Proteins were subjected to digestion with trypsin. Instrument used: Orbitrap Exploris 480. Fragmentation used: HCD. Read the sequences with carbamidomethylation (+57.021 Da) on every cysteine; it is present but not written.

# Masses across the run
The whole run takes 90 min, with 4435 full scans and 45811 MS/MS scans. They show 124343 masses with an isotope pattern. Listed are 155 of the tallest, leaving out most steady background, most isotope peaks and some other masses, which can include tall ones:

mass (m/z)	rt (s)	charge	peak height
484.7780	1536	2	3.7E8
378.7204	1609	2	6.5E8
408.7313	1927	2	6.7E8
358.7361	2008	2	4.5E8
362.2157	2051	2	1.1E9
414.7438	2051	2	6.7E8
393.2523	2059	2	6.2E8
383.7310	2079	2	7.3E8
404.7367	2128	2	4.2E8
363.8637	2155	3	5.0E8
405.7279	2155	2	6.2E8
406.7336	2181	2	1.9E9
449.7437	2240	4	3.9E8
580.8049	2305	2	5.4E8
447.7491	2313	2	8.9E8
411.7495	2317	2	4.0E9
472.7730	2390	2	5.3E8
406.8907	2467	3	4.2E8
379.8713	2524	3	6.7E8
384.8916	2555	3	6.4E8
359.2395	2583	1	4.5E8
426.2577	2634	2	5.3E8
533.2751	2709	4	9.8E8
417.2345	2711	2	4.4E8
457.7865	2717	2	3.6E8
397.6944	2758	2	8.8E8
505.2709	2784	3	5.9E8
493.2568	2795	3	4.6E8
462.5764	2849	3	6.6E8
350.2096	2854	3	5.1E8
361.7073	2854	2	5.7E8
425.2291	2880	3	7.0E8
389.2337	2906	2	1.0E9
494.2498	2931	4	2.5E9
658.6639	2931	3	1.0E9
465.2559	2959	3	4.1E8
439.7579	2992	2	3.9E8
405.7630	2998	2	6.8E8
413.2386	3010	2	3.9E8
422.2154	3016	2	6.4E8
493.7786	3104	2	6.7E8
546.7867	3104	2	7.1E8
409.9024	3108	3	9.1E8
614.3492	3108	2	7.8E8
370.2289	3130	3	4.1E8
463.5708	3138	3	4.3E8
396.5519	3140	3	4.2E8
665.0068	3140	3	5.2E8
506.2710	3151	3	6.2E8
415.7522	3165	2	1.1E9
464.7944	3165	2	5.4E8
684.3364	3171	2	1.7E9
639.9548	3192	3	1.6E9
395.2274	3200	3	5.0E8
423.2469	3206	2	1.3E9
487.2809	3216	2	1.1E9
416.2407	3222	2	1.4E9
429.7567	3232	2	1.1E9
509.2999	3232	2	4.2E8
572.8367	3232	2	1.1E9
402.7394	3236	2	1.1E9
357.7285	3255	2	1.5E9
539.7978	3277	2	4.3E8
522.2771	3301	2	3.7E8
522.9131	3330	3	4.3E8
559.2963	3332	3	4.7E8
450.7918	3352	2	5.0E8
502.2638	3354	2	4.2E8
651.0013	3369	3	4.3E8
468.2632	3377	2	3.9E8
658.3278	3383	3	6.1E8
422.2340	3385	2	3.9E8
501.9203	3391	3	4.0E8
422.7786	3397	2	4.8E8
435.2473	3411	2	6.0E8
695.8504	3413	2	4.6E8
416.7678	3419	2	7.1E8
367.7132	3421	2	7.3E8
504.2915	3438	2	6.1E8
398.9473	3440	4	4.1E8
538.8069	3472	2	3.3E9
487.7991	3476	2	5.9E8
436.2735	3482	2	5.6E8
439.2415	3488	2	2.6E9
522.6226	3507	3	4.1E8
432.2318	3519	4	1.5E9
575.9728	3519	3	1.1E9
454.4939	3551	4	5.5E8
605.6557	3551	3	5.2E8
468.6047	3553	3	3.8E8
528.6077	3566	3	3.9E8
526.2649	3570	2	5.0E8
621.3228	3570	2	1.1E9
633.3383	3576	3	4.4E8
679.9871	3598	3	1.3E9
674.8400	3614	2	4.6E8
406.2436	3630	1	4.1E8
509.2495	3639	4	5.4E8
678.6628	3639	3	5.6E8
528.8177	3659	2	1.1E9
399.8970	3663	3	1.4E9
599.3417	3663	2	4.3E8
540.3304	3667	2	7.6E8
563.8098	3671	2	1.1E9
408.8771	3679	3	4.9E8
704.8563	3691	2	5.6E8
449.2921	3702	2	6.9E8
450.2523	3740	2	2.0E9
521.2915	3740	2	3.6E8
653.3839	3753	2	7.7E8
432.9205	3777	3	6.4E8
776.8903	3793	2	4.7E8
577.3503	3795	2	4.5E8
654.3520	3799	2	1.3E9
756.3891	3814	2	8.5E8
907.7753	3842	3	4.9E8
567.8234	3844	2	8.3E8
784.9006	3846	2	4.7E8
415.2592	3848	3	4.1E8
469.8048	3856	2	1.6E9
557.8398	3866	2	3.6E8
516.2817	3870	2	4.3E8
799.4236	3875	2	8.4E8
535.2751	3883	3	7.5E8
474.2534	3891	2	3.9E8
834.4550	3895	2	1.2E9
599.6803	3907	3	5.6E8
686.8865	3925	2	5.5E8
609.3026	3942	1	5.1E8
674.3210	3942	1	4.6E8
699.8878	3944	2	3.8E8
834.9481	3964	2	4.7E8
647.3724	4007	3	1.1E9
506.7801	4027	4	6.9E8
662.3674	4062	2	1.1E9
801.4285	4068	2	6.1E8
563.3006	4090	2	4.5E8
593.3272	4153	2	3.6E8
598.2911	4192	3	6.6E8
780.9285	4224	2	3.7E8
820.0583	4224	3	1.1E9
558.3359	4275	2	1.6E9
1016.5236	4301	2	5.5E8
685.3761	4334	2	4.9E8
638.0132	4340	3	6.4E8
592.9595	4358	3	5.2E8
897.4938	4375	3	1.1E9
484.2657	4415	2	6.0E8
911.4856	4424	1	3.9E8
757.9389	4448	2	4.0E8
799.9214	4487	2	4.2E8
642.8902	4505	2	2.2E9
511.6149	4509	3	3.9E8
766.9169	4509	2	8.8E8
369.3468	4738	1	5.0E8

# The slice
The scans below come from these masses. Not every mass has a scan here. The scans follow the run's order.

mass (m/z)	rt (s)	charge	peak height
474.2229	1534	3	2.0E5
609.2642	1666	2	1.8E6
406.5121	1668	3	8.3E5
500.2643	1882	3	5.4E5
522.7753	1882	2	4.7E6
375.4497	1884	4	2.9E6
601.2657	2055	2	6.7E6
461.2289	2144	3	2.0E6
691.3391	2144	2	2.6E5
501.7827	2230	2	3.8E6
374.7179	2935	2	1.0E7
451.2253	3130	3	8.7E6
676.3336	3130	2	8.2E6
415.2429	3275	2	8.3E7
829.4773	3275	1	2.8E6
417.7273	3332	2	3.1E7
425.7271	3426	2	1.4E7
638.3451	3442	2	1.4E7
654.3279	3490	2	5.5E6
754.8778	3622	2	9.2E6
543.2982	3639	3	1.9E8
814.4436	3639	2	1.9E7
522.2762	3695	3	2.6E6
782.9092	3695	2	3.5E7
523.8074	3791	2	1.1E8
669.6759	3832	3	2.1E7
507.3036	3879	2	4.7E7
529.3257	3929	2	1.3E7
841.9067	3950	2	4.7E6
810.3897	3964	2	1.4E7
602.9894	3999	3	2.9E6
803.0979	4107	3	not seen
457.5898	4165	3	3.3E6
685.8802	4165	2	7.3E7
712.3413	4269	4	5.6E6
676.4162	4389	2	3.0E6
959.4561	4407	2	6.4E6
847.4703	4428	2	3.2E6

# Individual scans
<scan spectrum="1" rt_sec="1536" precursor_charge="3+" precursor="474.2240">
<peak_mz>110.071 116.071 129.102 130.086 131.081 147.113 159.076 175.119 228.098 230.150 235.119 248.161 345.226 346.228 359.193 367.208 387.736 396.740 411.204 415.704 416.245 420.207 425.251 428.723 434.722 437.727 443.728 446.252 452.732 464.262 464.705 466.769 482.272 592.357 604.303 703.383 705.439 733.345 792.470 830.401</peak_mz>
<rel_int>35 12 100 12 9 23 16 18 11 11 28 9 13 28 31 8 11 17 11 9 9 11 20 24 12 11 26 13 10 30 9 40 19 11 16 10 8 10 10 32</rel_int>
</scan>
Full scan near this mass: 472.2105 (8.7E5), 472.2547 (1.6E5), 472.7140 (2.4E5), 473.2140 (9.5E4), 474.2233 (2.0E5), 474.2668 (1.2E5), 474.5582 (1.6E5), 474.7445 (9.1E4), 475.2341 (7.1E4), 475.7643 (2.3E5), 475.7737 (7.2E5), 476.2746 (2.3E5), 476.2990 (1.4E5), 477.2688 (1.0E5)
Likeliest peptide: STQHHPEATQER (prob. 85%)
Fragment matches: Imm-H 110.071; y_1 175.119; y_7 2+ 415.704; y_5 604.303; y_6 733.345; y_7 830.401

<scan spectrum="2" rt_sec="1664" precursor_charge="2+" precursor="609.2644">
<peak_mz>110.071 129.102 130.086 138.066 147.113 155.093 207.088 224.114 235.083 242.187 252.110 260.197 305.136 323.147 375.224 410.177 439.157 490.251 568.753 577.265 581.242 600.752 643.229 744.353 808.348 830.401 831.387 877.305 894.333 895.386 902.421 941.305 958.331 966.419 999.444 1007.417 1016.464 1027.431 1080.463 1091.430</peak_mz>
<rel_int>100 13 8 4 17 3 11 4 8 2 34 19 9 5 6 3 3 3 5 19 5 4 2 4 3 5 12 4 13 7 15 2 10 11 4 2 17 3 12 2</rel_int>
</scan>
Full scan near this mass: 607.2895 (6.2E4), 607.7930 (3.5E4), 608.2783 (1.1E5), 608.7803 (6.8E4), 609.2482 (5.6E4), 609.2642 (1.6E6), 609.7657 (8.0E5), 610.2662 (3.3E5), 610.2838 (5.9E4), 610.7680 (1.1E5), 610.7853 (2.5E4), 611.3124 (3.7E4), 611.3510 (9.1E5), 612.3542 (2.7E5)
Likeliest peptide: HNASGNM[Oxidation]DDLK (prob. 99%)
Fragment matches: Imm-H 110.071; y_1-H2O 129.102; y_1-NH3 130.086; y_1 147.113; a_2 224.114; b_2-NH3 235.083; y_2-H2O 242.187; b_2 252.110; y_2 260.197; b_3-H2O 305.136; b_3 323.147; y_3 375.224; b_4 410.177; y_4 490.251; precursor-CH4SO 2+ 577.265; b_6 581.242; precursor-NH3 2+ 600.752; y_7-CH4SO 744.353; y_7 808.348; y_8-CH4SO 831.387; b_9-CH4SO 894.333; y_8 895.386; y_9-CH4SO 902.421; b_9-NH3 941.305; b_9 958.331; y_9 966.419; b_10-CH4SO 1007.417; y_10-CH4SO 1016.464; y_10 1080.463

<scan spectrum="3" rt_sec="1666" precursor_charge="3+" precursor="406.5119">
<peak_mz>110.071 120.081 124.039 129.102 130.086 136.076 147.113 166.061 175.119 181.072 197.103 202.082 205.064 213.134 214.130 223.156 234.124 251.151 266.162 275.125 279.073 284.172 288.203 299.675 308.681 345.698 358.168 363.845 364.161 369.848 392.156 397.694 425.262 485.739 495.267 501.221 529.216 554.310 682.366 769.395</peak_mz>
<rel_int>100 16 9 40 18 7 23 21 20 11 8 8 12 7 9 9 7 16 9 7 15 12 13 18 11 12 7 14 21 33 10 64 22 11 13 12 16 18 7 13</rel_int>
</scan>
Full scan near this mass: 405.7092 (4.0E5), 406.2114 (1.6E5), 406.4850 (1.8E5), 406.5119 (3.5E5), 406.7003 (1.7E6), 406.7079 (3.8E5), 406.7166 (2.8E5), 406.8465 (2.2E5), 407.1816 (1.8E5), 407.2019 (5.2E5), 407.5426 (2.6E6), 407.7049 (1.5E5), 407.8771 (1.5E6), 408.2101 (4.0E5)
Likeliest peptide: HNASGNM[Oxidation]DDLK (prob. 60%)
Fragment matches: Imm-H 110.071; y_1-H2O 129.102; y_1-NH3 130.086; y_1 147.113

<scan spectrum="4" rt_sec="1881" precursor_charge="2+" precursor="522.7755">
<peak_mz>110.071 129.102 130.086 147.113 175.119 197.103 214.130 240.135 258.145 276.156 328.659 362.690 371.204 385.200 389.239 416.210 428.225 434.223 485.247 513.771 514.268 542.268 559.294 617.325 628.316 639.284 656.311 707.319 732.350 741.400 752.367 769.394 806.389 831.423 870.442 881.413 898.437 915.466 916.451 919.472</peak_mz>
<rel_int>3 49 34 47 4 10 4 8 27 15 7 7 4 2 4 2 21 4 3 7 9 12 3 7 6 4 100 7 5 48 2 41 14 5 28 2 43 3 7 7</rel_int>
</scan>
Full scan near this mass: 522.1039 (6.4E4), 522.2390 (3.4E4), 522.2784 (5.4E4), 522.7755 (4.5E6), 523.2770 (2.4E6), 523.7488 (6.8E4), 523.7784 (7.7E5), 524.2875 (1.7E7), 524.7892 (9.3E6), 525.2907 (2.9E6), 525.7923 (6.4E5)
Likeliest peptide: GRVDGGNLEK (prob. 99%)
Fragment matches: y_1-H2O 129.102; y_1-NH3 130.086; y_1 147.113; b_2-NH3 197.103; b_2 214.130; y_2-H2O 258.145; y_2 276.156; b_7 2+ 328.659; internal RVD 371.204; b_8 2+ 385.200; y_3 389.239; y_8 2+ 416.210; b_4 428.225; b_5 485.247; precursor-H2O 2+ 513.771; precursor-H2O 2+ M+1 514.268; b_6 542.268; y_6 617.325; a_7 628.316; b_7-NH3 639.284; b_7 656.311; y_7 732.350; a_8 741.400; b_8-NH3 752.367; b_8 769.394; y_8 831.423; a_9 870.442; b_9-NH3 881.413; b_9 898.437

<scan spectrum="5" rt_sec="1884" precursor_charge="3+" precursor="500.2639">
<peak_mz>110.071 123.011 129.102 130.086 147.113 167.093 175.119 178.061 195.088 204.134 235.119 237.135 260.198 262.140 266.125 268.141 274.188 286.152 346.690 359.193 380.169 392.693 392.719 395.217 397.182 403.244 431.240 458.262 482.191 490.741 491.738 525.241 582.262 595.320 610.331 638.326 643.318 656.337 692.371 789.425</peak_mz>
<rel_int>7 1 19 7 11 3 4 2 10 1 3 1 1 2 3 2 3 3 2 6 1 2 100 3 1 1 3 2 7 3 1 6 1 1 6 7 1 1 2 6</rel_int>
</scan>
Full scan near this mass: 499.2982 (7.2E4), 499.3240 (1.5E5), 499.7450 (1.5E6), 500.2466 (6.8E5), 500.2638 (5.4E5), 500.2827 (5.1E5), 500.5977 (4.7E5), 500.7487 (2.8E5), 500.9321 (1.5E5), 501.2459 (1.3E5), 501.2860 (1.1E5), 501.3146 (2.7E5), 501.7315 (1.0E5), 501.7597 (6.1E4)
Likeliest peptide: GHANTTKPPHVPDK (prob. 99%)
Fragment matches: Imm-H 110.071; y_1-H2O 129.102; y_1-NH3 130.086; y_1 147.113; a_2 167.093; b_2 195.088; y_2 262.140; b_3 266.125; y_6 2+ 346.690; y_3 359.193; b_4 380.169; y_7 2+ 395.217; internal PPHV 431.240; y_4 458.262; b_6 582.262; y_5 595.320; internal PPHVPD 643.318; y_6 692.371; y_7 789.425

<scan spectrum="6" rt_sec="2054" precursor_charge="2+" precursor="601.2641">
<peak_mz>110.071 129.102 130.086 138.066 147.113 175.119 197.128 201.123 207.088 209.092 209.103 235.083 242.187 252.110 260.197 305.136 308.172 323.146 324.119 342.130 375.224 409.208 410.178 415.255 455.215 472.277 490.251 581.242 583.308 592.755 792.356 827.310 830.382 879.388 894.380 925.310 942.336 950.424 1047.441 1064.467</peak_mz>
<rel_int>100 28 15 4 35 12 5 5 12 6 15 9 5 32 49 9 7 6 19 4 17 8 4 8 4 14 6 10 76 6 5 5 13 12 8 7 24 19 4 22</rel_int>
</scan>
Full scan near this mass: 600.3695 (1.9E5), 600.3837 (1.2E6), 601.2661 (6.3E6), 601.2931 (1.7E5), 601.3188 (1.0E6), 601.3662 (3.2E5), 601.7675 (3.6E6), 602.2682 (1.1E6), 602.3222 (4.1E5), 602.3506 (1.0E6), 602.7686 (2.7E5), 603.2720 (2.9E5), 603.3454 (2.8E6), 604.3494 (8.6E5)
Compared with scan 2, the neutral mass is about 16.00 Da lighter. The peaks in common include that scan's b_2, b_3, b_4, b_6, y_1, y_2, y_3 and y_4. Shifted by that mass: that scan's b_9 to 942.336, y_7 to 792.356, y_8 to 879.388, y_9 to 950.424, y_10 to 1064.467.
Likeliest peptide: HNASGNMDDLK (prob. 90%)
Fragment matches: Imm-H 110.071; y_1-H2O 129.102; y_1-NH3 130.086; y_1 147.113; b_2-NH3 235.083; y_2-H2O 242.187; b_2 252.110; y_2 260.197; b_3-H2O 305.136; b_3 323.146; y_3 375.224; b_4 410.178; y_4 490.251; b_6 581.242; precursor-NH3 2+ 592.755; y_7 792.356; b_8 827.310; y_8 879.388; b_9-NH3 925.310; b_9 942.336; y_9 950.424; y_10-NH3 1047.441; y_10 1064.467

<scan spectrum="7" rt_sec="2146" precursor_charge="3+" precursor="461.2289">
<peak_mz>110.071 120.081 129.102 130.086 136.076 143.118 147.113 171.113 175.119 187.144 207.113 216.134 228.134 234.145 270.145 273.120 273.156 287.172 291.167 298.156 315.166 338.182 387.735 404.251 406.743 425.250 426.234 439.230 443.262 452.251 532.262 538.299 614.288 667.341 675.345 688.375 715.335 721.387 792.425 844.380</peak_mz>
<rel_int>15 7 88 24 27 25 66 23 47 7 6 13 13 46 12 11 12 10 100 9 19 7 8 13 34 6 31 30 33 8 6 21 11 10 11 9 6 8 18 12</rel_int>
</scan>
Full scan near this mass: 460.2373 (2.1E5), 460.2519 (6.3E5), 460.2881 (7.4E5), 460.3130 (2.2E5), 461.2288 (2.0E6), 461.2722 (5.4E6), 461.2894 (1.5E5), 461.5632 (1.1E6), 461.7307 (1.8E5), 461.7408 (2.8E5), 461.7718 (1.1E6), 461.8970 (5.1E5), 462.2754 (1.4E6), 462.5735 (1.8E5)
Likeliest peptide: AQREETEVTYR (prob. 99%)
Fragment matches: Imm-Y 136.076; y_1 175.119; y_2 338.182; y_3 439.230; y_4 538.299; b_5 614.288; y_5 667.341; b_6 715.335; b_7 844.380

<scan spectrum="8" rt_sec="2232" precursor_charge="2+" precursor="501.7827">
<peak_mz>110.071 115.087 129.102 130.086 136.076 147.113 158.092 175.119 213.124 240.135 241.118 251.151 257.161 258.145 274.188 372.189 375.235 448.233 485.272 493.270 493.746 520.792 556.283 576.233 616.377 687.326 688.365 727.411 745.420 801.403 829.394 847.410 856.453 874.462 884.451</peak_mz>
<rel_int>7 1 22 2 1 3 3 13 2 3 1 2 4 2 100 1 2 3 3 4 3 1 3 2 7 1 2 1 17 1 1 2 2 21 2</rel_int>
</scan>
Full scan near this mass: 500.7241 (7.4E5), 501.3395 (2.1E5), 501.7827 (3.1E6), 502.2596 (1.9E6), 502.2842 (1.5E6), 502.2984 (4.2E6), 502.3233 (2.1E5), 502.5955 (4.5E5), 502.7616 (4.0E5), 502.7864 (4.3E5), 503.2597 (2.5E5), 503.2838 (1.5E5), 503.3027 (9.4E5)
Likeliest peptide: KEELQSIR (prob. 99%)
Fragment matches: y_1-NH3 158.092; y_1 175.119; b_2-H2O 240.135; b_2-NH3 241.118; b_2 258.145; y_3 375.235; precursor-NH3 2+ 493.270; y_5 616.377; y_6-H2O 727.411; y_6 745.420; y_7-H2O 856.453; y_7 874.462

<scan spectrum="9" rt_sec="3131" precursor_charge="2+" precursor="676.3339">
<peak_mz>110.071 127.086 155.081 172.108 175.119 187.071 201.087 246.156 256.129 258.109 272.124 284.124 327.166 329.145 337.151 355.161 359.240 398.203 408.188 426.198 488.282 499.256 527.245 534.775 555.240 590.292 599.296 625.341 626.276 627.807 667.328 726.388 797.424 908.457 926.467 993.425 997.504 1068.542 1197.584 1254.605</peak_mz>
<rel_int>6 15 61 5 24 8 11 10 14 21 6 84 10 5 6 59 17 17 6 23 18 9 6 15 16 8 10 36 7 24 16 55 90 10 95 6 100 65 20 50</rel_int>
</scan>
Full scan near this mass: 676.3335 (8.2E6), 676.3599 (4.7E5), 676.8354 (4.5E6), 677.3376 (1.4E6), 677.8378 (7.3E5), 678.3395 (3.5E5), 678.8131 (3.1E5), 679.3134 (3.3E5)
Likeliest peptide: PGEAAEATHELAR (prob. 99%)
Fragment matches: Imm-H 110.071; a_2 127.086; b_2 155.081; y_1 175.119; internal GE 187.071; internal EA 201.087; y_2 246.156; a_3 256.129; internal GEA 258.109; internal EAA 272.124; b_3 284.124; a_4 327.166; internal GEAA 329.145; b_4-H2O 337.151; b_4 355.161; y_3 359.240; a_5 398.203; b_5-H2O 408.188; b_5 426.198; y_4 488.282; y_9 2+ 499.256; a_6 527.245; y_10 2+ 534.775; b_6 555.240; y_11-H2O 2+ 590.292; y_11 2+ 599.296; y_5 625.341; b_7 626.276; y_12 2+ 627.807; precursor-H2O 2+ 667.328; y_6 726.388; y_7 797.424; y_8-H2O 908.457; y_8 926.467; b_10 993.425; y_9 997.504; y_10 1068.542; y_11 1197.584; y_12 1254.605

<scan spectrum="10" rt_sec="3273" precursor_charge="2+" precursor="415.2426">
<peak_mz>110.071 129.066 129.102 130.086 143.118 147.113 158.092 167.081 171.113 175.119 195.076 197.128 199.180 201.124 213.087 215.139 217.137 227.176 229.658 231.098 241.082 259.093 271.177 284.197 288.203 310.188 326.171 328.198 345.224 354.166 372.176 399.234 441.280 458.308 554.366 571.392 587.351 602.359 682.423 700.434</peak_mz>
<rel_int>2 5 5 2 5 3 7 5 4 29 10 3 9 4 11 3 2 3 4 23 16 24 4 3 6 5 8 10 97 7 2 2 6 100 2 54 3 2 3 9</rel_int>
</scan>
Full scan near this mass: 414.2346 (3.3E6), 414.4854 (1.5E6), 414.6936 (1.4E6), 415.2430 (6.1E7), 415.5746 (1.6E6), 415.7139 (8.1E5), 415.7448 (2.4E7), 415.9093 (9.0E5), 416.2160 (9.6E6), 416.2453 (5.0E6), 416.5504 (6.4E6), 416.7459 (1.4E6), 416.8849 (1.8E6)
Likeliest peptide: EEILGLR (prob. 98%)
Fragment matches: internal LG-CO 143.118; y_1-NH3 158.092; internal LG 171.113; y_1 175.119; internal IL-CO 199.180; internal IL 227.176; y_4 2+ 229.658; a_2 231.098; b_2-H2O 241.082; b_2 259.093; y_2-NH3 271.177; internal ILG 284.197; y_2 288.203; y_3-NH3 328.198; y_3 345.224; b_3-H2O 354.166; b_3 372.176; y_4-NH3 441.280; y_4 458.308; y_5-NH3 554.366; y_5 571.392; y_6-H2O 682.423; y_6 700.434

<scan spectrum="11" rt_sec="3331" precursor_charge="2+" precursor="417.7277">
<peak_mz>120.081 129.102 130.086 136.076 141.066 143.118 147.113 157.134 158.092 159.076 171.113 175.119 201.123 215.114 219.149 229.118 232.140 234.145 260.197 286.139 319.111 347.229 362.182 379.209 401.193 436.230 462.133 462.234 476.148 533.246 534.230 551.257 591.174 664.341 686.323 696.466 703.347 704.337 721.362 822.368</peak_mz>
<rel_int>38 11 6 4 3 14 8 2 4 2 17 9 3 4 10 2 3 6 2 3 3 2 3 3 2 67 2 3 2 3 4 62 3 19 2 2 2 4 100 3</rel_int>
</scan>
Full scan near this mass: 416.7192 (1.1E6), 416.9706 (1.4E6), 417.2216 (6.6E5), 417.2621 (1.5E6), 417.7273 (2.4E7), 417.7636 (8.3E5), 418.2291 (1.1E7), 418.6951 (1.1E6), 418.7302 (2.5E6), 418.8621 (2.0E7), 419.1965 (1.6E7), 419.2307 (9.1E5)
Likeliest peptide: not identified

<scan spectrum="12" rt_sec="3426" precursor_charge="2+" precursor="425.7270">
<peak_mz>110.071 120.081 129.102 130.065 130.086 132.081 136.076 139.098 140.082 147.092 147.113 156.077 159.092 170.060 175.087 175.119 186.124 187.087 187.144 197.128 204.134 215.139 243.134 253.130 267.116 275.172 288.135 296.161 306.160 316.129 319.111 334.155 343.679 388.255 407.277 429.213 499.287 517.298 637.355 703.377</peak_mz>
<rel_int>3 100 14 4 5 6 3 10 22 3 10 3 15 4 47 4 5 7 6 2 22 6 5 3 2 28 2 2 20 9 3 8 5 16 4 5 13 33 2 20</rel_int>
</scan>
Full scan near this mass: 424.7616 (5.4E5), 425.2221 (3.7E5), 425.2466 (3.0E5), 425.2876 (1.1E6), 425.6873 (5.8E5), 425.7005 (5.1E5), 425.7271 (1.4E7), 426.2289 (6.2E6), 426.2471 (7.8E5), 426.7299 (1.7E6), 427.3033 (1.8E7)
Likeliest peptide: FWELAGK (prob. 99%)
Fragment matches: Imm-F 120.081; y_1-H2O 129.102; y_1-NH3 130.086; y_1 147.113; Imm-W 159.092; y_2-H2O 186.124; y_2 204.134; internal EL-CO 215.139; internal EL 243.134; y_3 275.172; internal WE-CO 288.135; a_2 306.160; internal WE 316.129; b_2 334.155; y_6-NH3 2+ 343.679; y_4 388.255; internal WEL 429.213; y_5-H2O 499.287; y_5 517.298; y_6 703.377

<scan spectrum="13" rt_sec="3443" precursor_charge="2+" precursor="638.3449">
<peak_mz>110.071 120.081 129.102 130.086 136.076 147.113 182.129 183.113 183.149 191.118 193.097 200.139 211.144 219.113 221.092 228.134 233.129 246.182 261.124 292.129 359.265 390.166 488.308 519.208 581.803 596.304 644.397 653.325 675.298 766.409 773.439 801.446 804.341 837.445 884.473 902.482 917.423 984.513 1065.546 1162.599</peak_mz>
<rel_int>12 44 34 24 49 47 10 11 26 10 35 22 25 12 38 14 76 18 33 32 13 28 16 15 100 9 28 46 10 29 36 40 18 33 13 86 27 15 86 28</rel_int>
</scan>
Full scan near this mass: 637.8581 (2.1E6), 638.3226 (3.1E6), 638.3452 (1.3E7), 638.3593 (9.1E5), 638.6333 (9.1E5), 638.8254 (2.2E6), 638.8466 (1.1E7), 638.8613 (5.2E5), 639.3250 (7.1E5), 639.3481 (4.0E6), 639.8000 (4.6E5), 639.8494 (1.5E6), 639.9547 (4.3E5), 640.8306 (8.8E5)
Likeliest peptide: IPYEEGVELVK (prob. 99%)
Fragment matches: y_1-H2O 129.102; y_1-NH3 130.086; Imm-Y 136.076; y_1 147.113; a_2 183.149; b_2 211.144; internal PY-CO 233.129; y_2 246.182; internal PY 261.124; y_3 359.265; internal PYE 390.166; y_4 488.308; internal PYEE 519.208; y_10 2+ 581.803; y_6 644.397; internal PYEEGV 675.298; y_7 773.439; y_8-H2O 884.473; y_8 902.482; b_8 917.423; y_9 1065.546; y_10 1162.599

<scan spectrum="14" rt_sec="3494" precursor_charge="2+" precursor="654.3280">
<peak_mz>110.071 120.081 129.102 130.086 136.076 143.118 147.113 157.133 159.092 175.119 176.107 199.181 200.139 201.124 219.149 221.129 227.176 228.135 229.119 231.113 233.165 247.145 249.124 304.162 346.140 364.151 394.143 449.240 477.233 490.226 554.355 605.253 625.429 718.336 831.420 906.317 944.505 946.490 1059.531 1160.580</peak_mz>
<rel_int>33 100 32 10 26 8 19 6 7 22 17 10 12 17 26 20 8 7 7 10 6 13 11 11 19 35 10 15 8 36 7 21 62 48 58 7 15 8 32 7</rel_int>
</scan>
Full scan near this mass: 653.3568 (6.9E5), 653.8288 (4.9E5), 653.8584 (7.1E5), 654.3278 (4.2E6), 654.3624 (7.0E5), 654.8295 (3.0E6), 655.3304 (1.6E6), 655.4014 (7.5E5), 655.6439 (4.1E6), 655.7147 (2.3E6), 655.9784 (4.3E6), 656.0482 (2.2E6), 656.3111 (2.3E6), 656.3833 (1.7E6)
Likeliest peptide: FTDIIIDGEER (prob. 99%)
Fragment matches: Imm-F 120.081; y_1 175.119; internal II-CO 199.181; internal DI-CO 201.124; a_2 221.129; internal II 227.176; internal DI 229.119; b_2-H2O 231.113; b_2 249.124; y_2 304.162; b_3-H2O 346.140; b_3 364.151; a_4 449.240; b_4 477.233; y_4 490.226; y_5 605.253; y_6 718.336; y_7 831.420; y_8 944.505; y_9 1059.531; y_10 1160.580

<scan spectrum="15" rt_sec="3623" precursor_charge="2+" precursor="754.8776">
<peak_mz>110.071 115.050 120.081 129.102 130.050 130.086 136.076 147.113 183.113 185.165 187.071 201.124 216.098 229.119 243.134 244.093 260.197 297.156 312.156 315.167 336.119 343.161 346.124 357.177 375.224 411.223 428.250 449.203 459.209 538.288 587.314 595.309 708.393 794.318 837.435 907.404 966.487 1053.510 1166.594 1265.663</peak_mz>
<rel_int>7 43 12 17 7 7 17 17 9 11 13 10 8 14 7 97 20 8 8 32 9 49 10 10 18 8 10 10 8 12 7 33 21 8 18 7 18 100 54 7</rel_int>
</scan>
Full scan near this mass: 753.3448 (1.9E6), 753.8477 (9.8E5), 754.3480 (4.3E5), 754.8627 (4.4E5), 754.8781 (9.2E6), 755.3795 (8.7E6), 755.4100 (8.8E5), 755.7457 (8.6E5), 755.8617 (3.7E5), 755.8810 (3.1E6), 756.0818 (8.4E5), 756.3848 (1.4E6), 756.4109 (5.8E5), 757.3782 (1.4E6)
Likeliest peptide: GGEVISEELGYDLK (prob. 99%)
Fragment matches: b_2 115.050; y_1-H2O 129.102; y_1-NH3 130.086; Imm-Y 136.076; y_1 147.113; internal IS-H2O 183.113; internal GE 187.071; internal IS 201.124; a_3 216.098; internal EV 229.119; internal EL 243.134; b_3 244.093; y_2 260.197; a_4 315.167; internal GYD 336.119; b_4 343.161; internal SEE 346.124; y_3 375.224; internal LGYD 449.203; internal ISEE 459.209; y_4 538.288; y_5 595.309; y_6 708.393; y_7 837.435; y_8 966.487; y_9 1053.510; y_10 1166.594; y_11 1265.663

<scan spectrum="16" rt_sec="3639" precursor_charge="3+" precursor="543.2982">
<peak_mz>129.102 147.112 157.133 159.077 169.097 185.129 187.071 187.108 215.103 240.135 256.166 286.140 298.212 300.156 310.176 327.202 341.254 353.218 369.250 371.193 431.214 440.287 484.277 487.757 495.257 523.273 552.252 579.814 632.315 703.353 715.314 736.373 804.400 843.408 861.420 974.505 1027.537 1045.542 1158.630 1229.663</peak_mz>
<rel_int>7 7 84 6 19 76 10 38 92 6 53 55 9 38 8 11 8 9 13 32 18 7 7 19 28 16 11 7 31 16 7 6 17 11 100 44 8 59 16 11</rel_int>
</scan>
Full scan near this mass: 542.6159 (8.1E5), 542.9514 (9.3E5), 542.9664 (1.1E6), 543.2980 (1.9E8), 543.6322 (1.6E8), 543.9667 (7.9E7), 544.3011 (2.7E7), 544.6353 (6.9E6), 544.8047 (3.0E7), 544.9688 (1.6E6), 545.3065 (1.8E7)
Likeliest peptide: VDALAIAIGTAHGQYK (prob. 99%)
Fragment matches: y_1-H2O 129.102; y_1 147.112; internal AL-CO 157.133; internal GT 159.077; internal AL 185.129; internal DA 187.071; a_2 187.108; b_2 215.103; internal ALA 256.166; b_3 286.140; internal LAI 298.212; internal DAL 300.156; y_2 310.176; internal ALAI 369.250; internal DALA 371.193; y_8 2+ 431.214; y_9 2+ 487.757; y_4 495.257; y_10 2+ 523.273; y_11 2+ 579.814; y_5 632.315; y_6 703.353; y_7 804.400; y_8-H2O 843.408; y_8 861.420; y_9 974.505; y_10-H2O 1027.537; y_10 1045.542; y_11 1158.630; y_12 1229.663

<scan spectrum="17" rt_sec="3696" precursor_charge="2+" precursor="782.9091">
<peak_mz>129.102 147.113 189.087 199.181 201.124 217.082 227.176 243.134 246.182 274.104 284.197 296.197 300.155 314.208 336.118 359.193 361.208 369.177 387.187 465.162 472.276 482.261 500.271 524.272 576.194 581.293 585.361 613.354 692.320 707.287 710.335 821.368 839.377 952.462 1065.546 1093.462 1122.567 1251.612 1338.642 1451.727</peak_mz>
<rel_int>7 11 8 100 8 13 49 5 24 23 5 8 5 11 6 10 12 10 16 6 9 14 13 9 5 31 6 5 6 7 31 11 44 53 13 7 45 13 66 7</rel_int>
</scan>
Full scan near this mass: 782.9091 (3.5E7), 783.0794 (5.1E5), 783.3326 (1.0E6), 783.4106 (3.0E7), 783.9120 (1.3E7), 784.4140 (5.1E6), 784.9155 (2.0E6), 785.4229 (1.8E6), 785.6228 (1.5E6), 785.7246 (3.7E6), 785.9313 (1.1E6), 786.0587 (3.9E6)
Likeliest peptide: ILSEGLLEEGYDVK (prob. 99%)
Fragment matches: y_1-H2O 129.102; y_1 147.113; internal SE-CO 189.087; a_2 199.181; internal LS 201.124; internal SE 217.082; b_2 227.176; internal LE 243.134; y_2 246.182; internal SEG 274.104; internal GLL 284.197; b_3-H2O 296.197; internal EGL 300.155; b_3 314.208; internal GYD 336.118; y_3 361.208; internal LSEG 387.187; internal EGYD 465.162; a_5 472.276; b_5-H2O 482.261; b_5 500.271; y_4 524.272; y_5 581.293; a_6 585.361; b_6 613.354; y_6-H2O 692.320; y_6 710.335; y_7-H2O 821.368; y_7 839.377; y_8 952.462; y_9 1065.546; y_10 1122.567; y_11 1251.612; y_12 1338.642; y_13 1451.727

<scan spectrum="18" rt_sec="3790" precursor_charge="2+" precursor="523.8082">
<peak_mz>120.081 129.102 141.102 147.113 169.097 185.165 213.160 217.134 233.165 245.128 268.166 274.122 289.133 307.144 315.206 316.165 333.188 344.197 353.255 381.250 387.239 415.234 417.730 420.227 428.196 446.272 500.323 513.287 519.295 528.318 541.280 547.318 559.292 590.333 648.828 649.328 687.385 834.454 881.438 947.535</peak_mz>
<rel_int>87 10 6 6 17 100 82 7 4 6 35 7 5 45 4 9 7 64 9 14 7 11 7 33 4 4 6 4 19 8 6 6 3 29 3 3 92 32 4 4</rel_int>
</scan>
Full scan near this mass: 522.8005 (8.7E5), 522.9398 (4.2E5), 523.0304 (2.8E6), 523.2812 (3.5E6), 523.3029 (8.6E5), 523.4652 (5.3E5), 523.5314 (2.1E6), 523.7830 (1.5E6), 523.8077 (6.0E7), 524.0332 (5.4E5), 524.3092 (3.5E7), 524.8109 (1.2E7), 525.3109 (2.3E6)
Likeliest peptide: VLFPAVICK (prob. 99%)
Fragment matches: Imm-F 120.081; y_1-H2O 129.102; internal PA-CO 141.102; y_1 147.113; internal PA 169.097; a_2 185.165; b_2 213.160; internal FP-CO 217.134; internal FP 245.128; internal PAV 268.166; internal IC 274.122; y_2-H2O 289.133; y_2 307.144; internal FPA 316.165; y_6 2+ 344.197; internal PAVI 381.250; internal FPAV 415.234; y_7 2+ 417.730; y_3 420.227; a_5 500.323; y_4 519.295; b_5 528.318; internal PAVIC 541.280; y_5 590.333; y_6 687.385; y_7 834.454; y_8 947.535

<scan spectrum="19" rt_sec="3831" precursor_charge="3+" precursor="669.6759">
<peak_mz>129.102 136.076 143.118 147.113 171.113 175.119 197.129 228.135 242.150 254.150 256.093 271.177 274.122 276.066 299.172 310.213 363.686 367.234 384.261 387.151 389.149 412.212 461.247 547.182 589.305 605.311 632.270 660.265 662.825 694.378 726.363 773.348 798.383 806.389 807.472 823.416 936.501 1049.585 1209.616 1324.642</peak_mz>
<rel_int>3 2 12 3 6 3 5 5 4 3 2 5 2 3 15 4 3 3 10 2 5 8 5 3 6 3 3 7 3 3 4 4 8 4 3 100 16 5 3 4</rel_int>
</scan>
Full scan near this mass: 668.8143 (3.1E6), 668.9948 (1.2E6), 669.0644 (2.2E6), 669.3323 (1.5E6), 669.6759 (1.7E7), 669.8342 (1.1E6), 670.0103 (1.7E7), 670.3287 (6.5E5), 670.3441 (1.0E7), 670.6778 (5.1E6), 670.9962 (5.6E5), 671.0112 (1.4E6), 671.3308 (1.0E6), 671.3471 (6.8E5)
Likeliest peptide: AGLGIGDVDCLIPHQANTR (prob. 99%)
Fragment matches: internal GL-CO 143.118; internal GL 171.113; y_1 175.119; internal GLG 228.135; b_3 242.150; a_4 271.177; internal CL 274.122; internal DC 276.066; b_4 299.172; y_6 2+ 363.686; internal GDVD 387.151; internal DCL 389.149; y_7 2+ 412.212; y_4 461.247; y_5 589.305; y_10 2+ 605.311; y_11 2+ 662.825; y_6 726.363; y_14 2+ 798.383; y_7-NH3 806.389; y_7 823.416; y_8 936.501; y_9 1049.585; y_10 1209.616; y_11 1324.642

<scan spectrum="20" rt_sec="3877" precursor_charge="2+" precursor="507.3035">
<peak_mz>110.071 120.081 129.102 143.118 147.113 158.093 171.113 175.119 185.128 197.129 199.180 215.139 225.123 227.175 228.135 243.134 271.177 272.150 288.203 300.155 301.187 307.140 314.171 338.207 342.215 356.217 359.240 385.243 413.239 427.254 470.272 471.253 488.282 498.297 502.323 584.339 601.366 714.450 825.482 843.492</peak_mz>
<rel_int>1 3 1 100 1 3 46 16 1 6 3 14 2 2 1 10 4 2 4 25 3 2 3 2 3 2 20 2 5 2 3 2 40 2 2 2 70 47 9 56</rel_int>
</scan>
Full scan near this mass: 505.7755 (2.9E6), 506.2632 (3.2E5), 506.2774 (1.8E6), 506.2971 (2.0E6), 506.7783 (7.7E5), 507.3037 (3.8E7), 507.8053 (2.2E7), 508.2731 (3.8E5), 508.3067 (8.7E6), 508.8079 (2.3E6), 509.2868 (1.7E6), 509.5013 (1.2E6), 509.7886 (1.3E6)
Likeliest peptide: GIEIIEALR (prob. 98%)
Fragment matches: a_2 143.118; y_1-NH3 158.093; b_2 171.113; y_1 175.119; internal AL 185.128; internal II-CO 199.180; internal IE-CO 215.139; internal IE-H2O 225.123; internal II 227.175; internal IE 243.134; y_2-NH3 271.177; y_2 288.203; b_3 300.155; y_5 2+ 301.187; internal IEA 314.171; internal IEI-H2O 338.207; y_3-NH3 342.215; internal IEI 356.217; y_3 359.240; a_4 385.243; b_4 413.239; internal IIEA 427.254; y_4-H2O 470.272; y_4-NH3 471.253; y_4 488.282; precursor-H2O 2+ 498.297; y_5-NH3 584.339; y_5 601.366; y_6 714.450; y_7-H2O 825.482; y_7 843.492

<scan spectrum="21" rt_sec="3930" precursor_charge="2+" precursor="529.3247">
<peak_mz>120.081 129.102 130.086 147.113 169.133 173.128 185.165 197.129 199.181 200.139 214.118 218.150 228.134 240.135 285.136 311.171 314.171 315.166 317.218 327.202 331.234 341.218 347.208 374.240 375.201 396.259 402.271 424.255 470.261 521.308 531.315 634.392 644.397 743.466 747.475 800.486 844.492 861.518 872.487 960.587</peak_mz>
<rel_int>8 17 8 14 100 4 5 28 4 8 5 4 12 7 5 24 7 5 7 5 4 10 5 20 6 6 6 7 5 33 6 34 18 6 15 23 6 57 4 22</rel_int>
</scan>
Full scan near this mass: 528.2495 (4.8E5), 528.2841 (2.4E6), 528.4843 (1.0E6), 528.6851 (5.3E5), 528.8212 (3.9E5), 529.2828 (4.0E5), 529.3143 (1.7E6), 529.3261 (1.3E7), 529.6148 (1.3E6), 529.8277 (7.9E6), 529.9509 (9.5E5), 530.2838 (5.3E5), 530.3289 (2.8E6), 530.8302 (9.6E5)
Likeliest peptide: PVNIIFGGLK (prob. 99%)
Fragment matches: Imm-F 120.081; y_1-H2O 129.102; y_1-NH3 130.086; y_1 147.113; a_2 169.133; b_2 197.129; internal NI-CO 200.139; internal VN 214.118; internal NI 228.134; b_3 311.171; y_3 317.218; internal VNI 327.202; internal NII 341.218; y_4 374.240; internal IFGG 375.201; a_4 396.259; b_4 424.255; y_5 521.308; y_6 634.392; y_7 747.475; y_8-NH3 844.492; y_8 861.518; y_9 960.587

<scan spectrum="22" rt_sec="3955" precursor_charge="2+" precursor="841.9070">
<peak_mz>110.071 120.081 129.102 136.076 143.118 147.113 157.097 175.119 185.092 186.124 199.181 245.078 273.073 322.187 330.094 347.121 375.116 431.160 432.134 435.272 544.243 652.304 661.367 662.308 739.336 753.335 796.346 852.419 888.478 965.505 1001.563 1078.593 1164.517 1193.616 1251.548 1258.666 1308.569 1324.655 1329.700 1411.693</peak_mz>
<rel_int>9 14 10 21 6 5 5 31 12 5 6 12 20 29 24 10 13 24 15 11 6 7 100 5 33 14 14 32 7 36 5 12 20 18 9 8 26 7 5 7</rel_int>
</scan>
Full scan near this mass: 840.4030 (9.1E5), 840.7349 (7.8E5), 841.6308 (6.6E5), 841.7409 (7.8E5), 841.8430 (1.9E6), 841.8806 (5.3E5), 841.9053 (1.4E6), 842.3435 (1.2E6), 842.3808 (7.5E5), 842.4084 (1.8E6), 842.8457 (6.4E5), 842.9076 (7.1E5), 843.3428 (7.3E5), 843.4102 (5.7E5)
Likeliest peptide: SSPSMDILISSNFER (prob. 98%)
Fragment matches: Imm-F 120.081; y_1 175.119; internal PSMD 431.160; internal PSMDI 544.243; y_5 652.304; y_6 739.336; y_7 852.419; y_8 965.505; y_9 1078.593; y_10 1193.616; y_11 1324.655; y_12 1411.693

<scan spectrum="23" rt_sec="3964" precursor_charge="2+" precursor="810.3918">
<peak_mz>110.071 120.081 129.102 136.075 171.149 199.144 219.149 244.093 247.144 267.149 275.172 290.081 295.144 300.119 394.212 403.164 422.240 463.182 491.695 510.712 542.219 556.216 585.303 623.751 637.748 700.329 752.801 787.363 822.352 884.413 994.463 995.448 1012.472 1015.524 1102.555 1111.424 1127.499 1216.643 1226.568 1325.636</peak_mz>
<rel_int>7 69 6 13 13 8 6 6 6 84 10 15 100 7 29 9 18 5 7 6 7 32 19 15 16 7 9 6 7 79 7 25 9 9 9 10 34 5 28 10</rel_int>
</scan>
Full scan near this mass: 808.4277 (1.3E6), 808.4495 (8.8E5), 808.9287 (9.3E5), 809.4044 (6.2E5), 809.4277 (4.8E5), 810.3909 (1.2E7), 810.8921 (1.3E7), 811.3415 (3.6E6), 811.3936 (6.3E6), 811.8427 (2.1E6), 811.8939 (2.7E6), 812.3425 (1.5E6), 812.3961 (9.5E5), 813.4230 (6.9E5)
Likeliest peptide: FFVVDQPSDYFGAK (prob. 99%)
Fragment matches: Imm-F 120.081; y_1-H2O 129.102; Imm-Y 136.075; internal VV-CO 171.149; internal VV 199.144; internal FV-CO 219.149; internal DQ 244.093; internal FV 247.144; a_2 267.149; y_3 275.172; b_2 295.144; internal PSD 300.119; b_3 394.212; y_4 422.240; internal PSDY 463.182; y_5 585.303; y_6 700.329; y_7 787.363; y_8 884.413; y_9-H2O 994.463; y_9-NH3 995.448; y_9 1012.472; y_10 1127.499; y_11 1226.568; y_12 1325.636

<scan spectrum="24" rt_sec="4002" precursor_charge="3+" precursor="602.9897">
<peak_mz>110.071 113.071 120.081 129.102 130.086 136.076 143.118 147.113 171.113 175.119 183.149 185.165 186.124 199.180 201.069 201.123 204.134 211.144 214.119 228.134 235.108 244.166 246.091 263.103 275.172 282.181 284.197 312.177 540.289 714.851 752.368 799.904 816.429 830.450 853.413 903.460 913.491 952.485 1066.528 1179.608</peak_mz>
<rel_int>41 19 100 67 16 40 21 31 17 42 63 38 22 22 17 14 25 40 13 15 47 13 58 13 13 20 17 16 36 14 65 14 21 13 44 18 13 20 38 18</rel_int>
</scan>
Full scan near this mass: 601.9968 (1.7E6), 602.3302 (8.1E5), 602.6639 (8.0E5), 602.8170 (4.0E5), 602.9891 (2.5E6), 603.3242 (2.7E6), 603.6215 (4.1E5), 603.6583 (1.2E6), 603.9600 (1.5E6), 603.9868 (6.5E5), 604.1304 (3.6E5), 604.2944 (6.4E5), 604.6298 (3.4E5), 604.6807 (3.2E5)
Likeliest peptide: MNVGILLNVTPDHLDR (prob. 99%)
Fragment matches: Imm-H 110.071; y_1 175.119; b_2 246.091; internal GIL 284.197; y_4 540.289; y_6 752.368; y_7 853.413; y_8 952.485; y_9 1066.528; y_10 1179.608

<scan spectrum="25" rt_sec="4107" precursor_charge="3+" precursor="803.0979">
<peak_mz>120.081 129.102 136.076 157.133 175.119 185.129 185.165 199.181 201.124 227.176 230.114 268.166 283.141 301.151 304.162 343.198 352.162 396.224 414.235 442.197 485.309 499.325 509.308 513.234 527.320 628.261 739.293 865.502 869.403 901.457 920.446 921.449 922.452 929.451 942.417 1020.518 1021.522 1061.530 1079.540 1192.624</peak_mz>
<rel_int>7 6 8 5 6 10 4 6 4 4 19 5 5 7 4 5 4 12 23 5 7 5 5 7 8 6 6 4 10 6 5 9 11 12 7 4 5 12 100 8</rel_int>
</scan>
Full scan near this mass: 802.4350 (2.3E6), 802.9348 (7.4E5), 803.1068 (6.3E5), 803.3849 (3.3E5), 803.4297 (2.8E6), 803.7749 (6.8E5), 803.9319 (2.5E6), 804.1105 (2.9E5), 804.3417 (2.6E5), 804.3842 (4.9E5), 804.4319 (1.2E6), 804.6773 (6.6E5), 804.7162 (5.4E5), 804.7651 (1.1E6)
Likeliest peptide: unidentified

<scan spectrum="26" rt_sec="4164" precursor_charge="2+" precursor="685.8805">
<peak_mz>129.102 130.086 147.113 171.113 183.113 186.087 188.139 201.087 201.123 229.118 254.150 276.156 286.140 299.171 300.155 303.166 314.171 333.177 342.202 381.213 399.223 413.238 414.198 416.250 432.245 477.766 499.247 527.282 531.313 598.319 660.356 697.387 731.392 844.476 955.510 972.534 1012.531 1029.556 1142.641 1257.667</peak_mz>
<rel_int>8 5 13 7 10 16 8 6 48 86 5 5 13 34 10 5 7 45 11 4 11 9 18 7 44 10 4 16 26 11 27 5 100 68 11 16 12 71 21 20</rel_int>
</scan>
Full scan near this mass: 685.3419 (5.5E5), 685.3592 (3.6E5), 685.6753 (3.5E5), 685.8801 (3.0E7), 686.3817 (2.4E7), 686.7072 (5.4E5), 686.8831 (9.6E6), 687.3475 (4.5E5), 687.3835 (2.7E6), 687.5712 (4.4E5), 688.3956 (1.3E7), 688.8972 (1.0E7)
Likeliest peptide: IDLGQIAEVVGEK (prob. 99%)
Fragment matches: y_1-H2O 129.102; y_1-NH3 130.086; y_1 147.113; internal LG 171.113; internal GQ 186.087; internal AE 201.087; a_2 201.123; b_2 229.118; y_2 276.156; internal DLG 286.140; internal LGQ 299.171; internal AEV 300.155; internal IAE 314.171; y_3 333.177; b_3 342.202; b_4-H2O 381.213; b_4 399.223; internal IAEV 413.238; internal DLGQ 414.198; y_4 432.245; y_9-H2O 2+ 477.766; b_5 527.282; y_5 531.313; y_6 660.356; y_7 731.392; y_8 844.476; y_9-NH3 955.510; y_9 972.534; y_10-NH3 1012.531; y_10 1029.556; y_11 1142.641; y_12 1257.667

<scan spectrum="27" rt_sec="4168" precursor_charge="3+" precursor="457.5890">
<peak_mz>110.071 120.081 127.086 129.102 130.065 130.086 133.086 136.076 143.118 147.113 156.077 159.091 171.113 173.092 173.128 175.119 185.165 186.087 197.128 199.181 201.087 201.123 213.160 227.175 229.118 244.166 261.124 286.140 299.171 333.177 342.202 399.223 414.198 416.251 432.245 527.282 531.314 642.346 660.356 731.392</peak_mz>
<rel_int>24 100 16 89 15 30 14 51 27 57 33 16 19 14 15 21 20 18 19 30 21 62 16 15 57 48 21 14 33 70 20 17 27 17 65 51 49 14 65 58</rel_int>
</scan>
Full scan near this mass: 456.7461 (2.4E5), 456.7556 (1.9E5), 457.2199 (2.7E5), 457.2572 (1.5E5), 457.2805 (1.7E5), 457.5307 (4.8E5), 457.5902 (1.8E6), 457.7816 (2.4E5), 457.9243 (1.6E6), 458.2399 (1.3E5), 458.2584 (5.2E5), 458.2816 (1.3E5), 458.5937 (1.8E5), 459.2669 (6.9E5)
Same neutral mass as scan 26, in a different charge state and at about the same time. The peaks in common include that scan's b_4, b_5, y_1, y_3, y_4, y_5, y_6 and y_7.
Likeliest peptide: IDLGQIAEVVGEK (prob. 99%)
Fragment matches: y_1-H2O 129.102; y_1-NH3 130.086; internal LG-CO 143.118; y_1 147.113; internal LG 171.113; internal AE-CO 173.092; internal GQ 186.087; internal AE 201.087; a_2 201.123; b_2 229.118; internal DLG 286.140; internal LGQ 299.171; y_3 333.177; b_3 342.202; b_4 399.223; internal DLGQ 414.198; y_4 432.245; b_5 527.282; y_5 531.314; y_6-H2O 642.346; y_6 660.356; y_7 731.392

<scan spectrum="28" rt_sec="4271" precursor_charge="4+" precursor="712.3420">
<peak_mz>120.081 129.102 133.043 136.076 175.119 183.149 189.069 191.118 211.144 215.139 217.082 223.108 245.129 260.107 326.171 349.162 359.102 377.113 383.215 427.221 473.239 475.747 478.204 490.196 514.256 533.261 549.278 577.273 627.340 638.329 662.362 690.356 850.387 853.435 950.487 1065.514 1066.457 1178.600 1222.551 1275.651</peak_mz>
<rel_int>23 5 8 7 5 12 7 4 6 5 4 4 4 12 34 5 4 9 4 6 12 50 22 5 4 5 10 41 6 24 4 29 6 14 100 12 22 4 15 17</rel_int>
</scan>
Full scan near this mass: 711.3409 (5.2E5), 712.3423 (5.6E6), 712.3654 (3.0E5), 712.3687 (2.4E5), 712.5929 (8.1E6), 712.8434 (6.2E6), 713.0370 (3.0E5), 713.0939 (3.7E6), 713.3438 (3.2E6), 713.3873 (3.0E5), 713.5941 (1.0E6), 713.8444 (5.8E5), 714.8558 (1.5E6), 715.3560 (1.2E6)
Likeliest peptide: unassigned

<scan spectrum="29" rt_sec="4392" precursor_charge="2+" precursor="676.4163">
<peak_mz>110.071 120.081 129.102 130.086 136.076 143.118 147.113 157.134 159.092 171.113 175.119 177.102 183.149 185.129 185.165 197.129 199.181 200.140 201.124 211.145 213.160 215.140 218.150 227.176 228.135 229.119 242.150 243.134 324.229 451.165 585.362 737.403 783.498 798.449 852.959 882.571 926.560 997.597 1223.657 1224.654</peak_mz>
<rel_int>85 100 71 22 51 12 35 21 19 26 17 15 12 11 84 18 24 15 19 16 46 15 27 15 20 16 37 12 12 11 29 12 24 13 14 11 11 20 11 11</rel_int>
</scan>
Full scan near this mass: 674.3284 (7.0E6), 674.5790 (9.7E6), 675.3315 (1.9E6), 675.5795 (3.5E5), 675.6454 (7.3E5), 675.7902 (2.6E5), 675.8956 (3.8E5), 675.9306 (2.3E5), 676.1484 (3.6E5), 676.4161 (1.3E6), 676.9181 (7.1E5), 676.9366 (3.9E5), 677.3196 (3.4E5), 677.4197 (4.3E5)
Likeliest peptide: IGAIADILPVLEK (prob. 99%)
Fragment matches: y_1-H2O 129.102; y_1-NH3 130.086; a_2 143.118; y_1 147.113; b_2 171.113; b_3 242.150; y_5 585.362; y_8 926.560; y_9 997.597

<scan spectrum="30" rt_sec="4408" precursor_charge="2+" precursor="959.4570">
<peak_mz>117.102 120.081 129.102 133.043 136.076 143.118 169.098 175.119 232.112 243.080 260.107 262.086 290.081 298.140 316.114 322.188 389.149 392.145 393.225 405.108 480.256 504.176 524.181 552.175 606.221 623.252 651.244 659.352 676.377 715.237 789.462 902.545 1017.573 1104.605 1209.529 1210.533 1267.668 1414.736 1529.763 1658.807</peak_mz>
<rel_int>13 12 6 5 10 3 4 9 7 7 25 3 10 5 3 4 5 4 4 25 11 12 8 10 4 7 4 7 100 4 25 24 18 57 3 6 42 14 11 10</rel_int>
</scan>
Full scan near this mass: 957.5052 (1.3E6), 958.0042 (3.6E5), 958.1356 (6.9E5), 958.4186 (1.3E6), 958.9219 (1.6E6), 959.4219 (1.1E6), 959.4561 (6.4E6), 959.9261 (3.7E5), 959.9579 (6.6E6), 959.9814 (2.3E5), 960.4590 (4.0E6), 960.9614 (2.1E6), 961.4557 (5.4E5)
Likeliest peptide: VCEDFYSDLLPVSAFR (prob. 99%)
Fragment matches: Imm-F 120.081; Imm-C(cam) 133.043; Imm-Y 136.076; y_1 175.119; a_2 232.112; b_2 260.107; internal CE-CO 262.086; internal CE 290.081; y_2 322.188; b_3 389.149; internal EDF 392.145; y_3 393.225; internal CED 405.108; y_4 480.256; b_4 504.176; internal CEDF 552.175; a_5 623.252; b_5 651.244; y_6-NH3 659.352; y_6 676.377; y_7 789.462; y_8 902.545; y_9 1017.573; y_10 1104.605; y_11 1267.668; y_12 1414.736; y_13 1529.763; y_14 1658.807

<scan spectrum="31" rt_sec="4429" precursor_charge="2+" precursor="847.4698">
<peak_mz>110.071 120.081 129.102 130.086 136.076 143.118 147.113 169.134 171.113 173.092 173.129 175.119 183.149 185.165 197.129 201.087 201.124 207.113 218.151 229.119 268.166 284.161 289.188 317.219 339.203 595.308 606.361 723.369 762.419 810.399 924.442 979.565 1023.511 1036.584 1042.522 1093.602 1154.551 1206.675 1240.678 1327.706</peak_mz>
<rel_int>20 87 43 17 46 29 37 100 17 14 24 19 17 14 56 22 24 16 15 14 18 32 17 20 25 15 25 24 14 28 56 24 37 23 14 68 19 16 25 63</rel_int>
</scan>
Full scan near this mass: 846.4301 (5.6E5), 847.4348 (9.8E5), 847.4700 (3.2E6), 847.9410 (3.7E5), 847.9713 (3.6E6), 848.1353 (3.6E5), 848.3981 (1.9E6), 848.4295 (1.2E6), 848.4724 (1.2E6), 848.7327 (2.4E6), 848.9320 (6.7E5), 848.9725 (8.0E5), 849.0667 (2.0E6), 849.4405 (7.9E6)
Likeliest peptide: GIPVSFGGPYLGFIAAK (prob. 99%)
Fragment matches: Imm-F 120.081; y_1-H2O 129.102; y_1-NH3 130.086; Imm-Y 136.076; a_2 143.118; y_1 147.113; internal PV-CO 169.134; b_2 171.113; internal PV 197.129; y_2-NH3 201.124; y_2 218.151; b_3 268.166; internal PVS 284.161; y_3 289.188; y_6 606.361; y_15 2+ 762.419; y_9 979.565; y_10 1036.584; y_11 1093.602; y_12 1240.678; y_13 1327.706

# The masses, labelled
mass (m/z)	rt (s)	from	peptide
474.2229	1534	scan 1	STQHHPEATQER
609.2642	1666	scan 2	HNASGNM[Oxidation]DDLK
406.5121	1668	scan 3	HNASGNM[Oxidation]DDLK (uncertain)
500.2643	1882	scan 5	GHANTTKPPHVPDK
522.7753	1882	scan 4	GRVDGGNLEK
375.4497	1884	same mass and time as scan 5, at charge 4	GHANTTKPPHVPDK
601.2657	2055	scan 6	HNASGNMDDLK
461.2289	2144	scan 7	AQREETEVTYR
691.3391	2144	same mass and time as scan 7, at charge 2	AQREETEVTYR
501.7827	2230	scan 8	KEELQSIR
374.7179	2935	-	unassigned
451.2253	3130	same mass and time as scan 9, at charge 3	PGEAAEATHELAR
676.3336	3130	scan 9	PGEAAEATHELAR
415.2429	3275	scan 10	EEILGLR
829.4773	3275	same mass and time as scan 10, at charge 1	EEILGLR
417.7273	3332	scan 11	unassigned
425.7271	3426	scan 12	FWELAGK
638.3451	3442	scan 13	IPYEEGVELVK
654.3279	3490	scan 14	FTDIIIDGEER
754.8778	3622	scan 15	GGEVISEELGYDLK
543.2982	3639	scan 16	VDALAIAIGTAHGQYK
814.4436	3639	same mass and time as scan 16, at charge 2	VDALAIAIGTAHGQYK
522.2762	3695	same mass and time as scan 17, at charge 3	ILSEGLLEEGYDVK
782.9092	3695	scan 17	ILSEGLLEEGYDVK
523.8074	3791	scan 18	VLFPAVICK
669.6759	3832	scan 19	AGLGIGDVDCLIPHQANTR
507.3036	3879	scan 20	GIEIIEALR
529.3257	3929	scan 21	PVNIIFGGLK
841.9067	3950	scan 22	SSPSMDILISSNFER
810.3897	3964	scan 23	FFVVDQPSDYFGAK
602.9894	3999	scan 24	MNVGILLNVTPDHLDR
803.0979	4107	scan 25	unassigned
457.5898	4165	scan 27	IDLGQIAEVVGEK
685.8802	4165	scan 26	IDLGQIAEVVGEK
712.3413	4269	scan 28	unassigned
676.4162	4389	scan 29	IGAIADILPVLEK
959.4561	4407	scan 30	VCEDFYSDLLPVSAFR
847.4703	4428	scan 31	GIPVSFGGPYLGFIAAK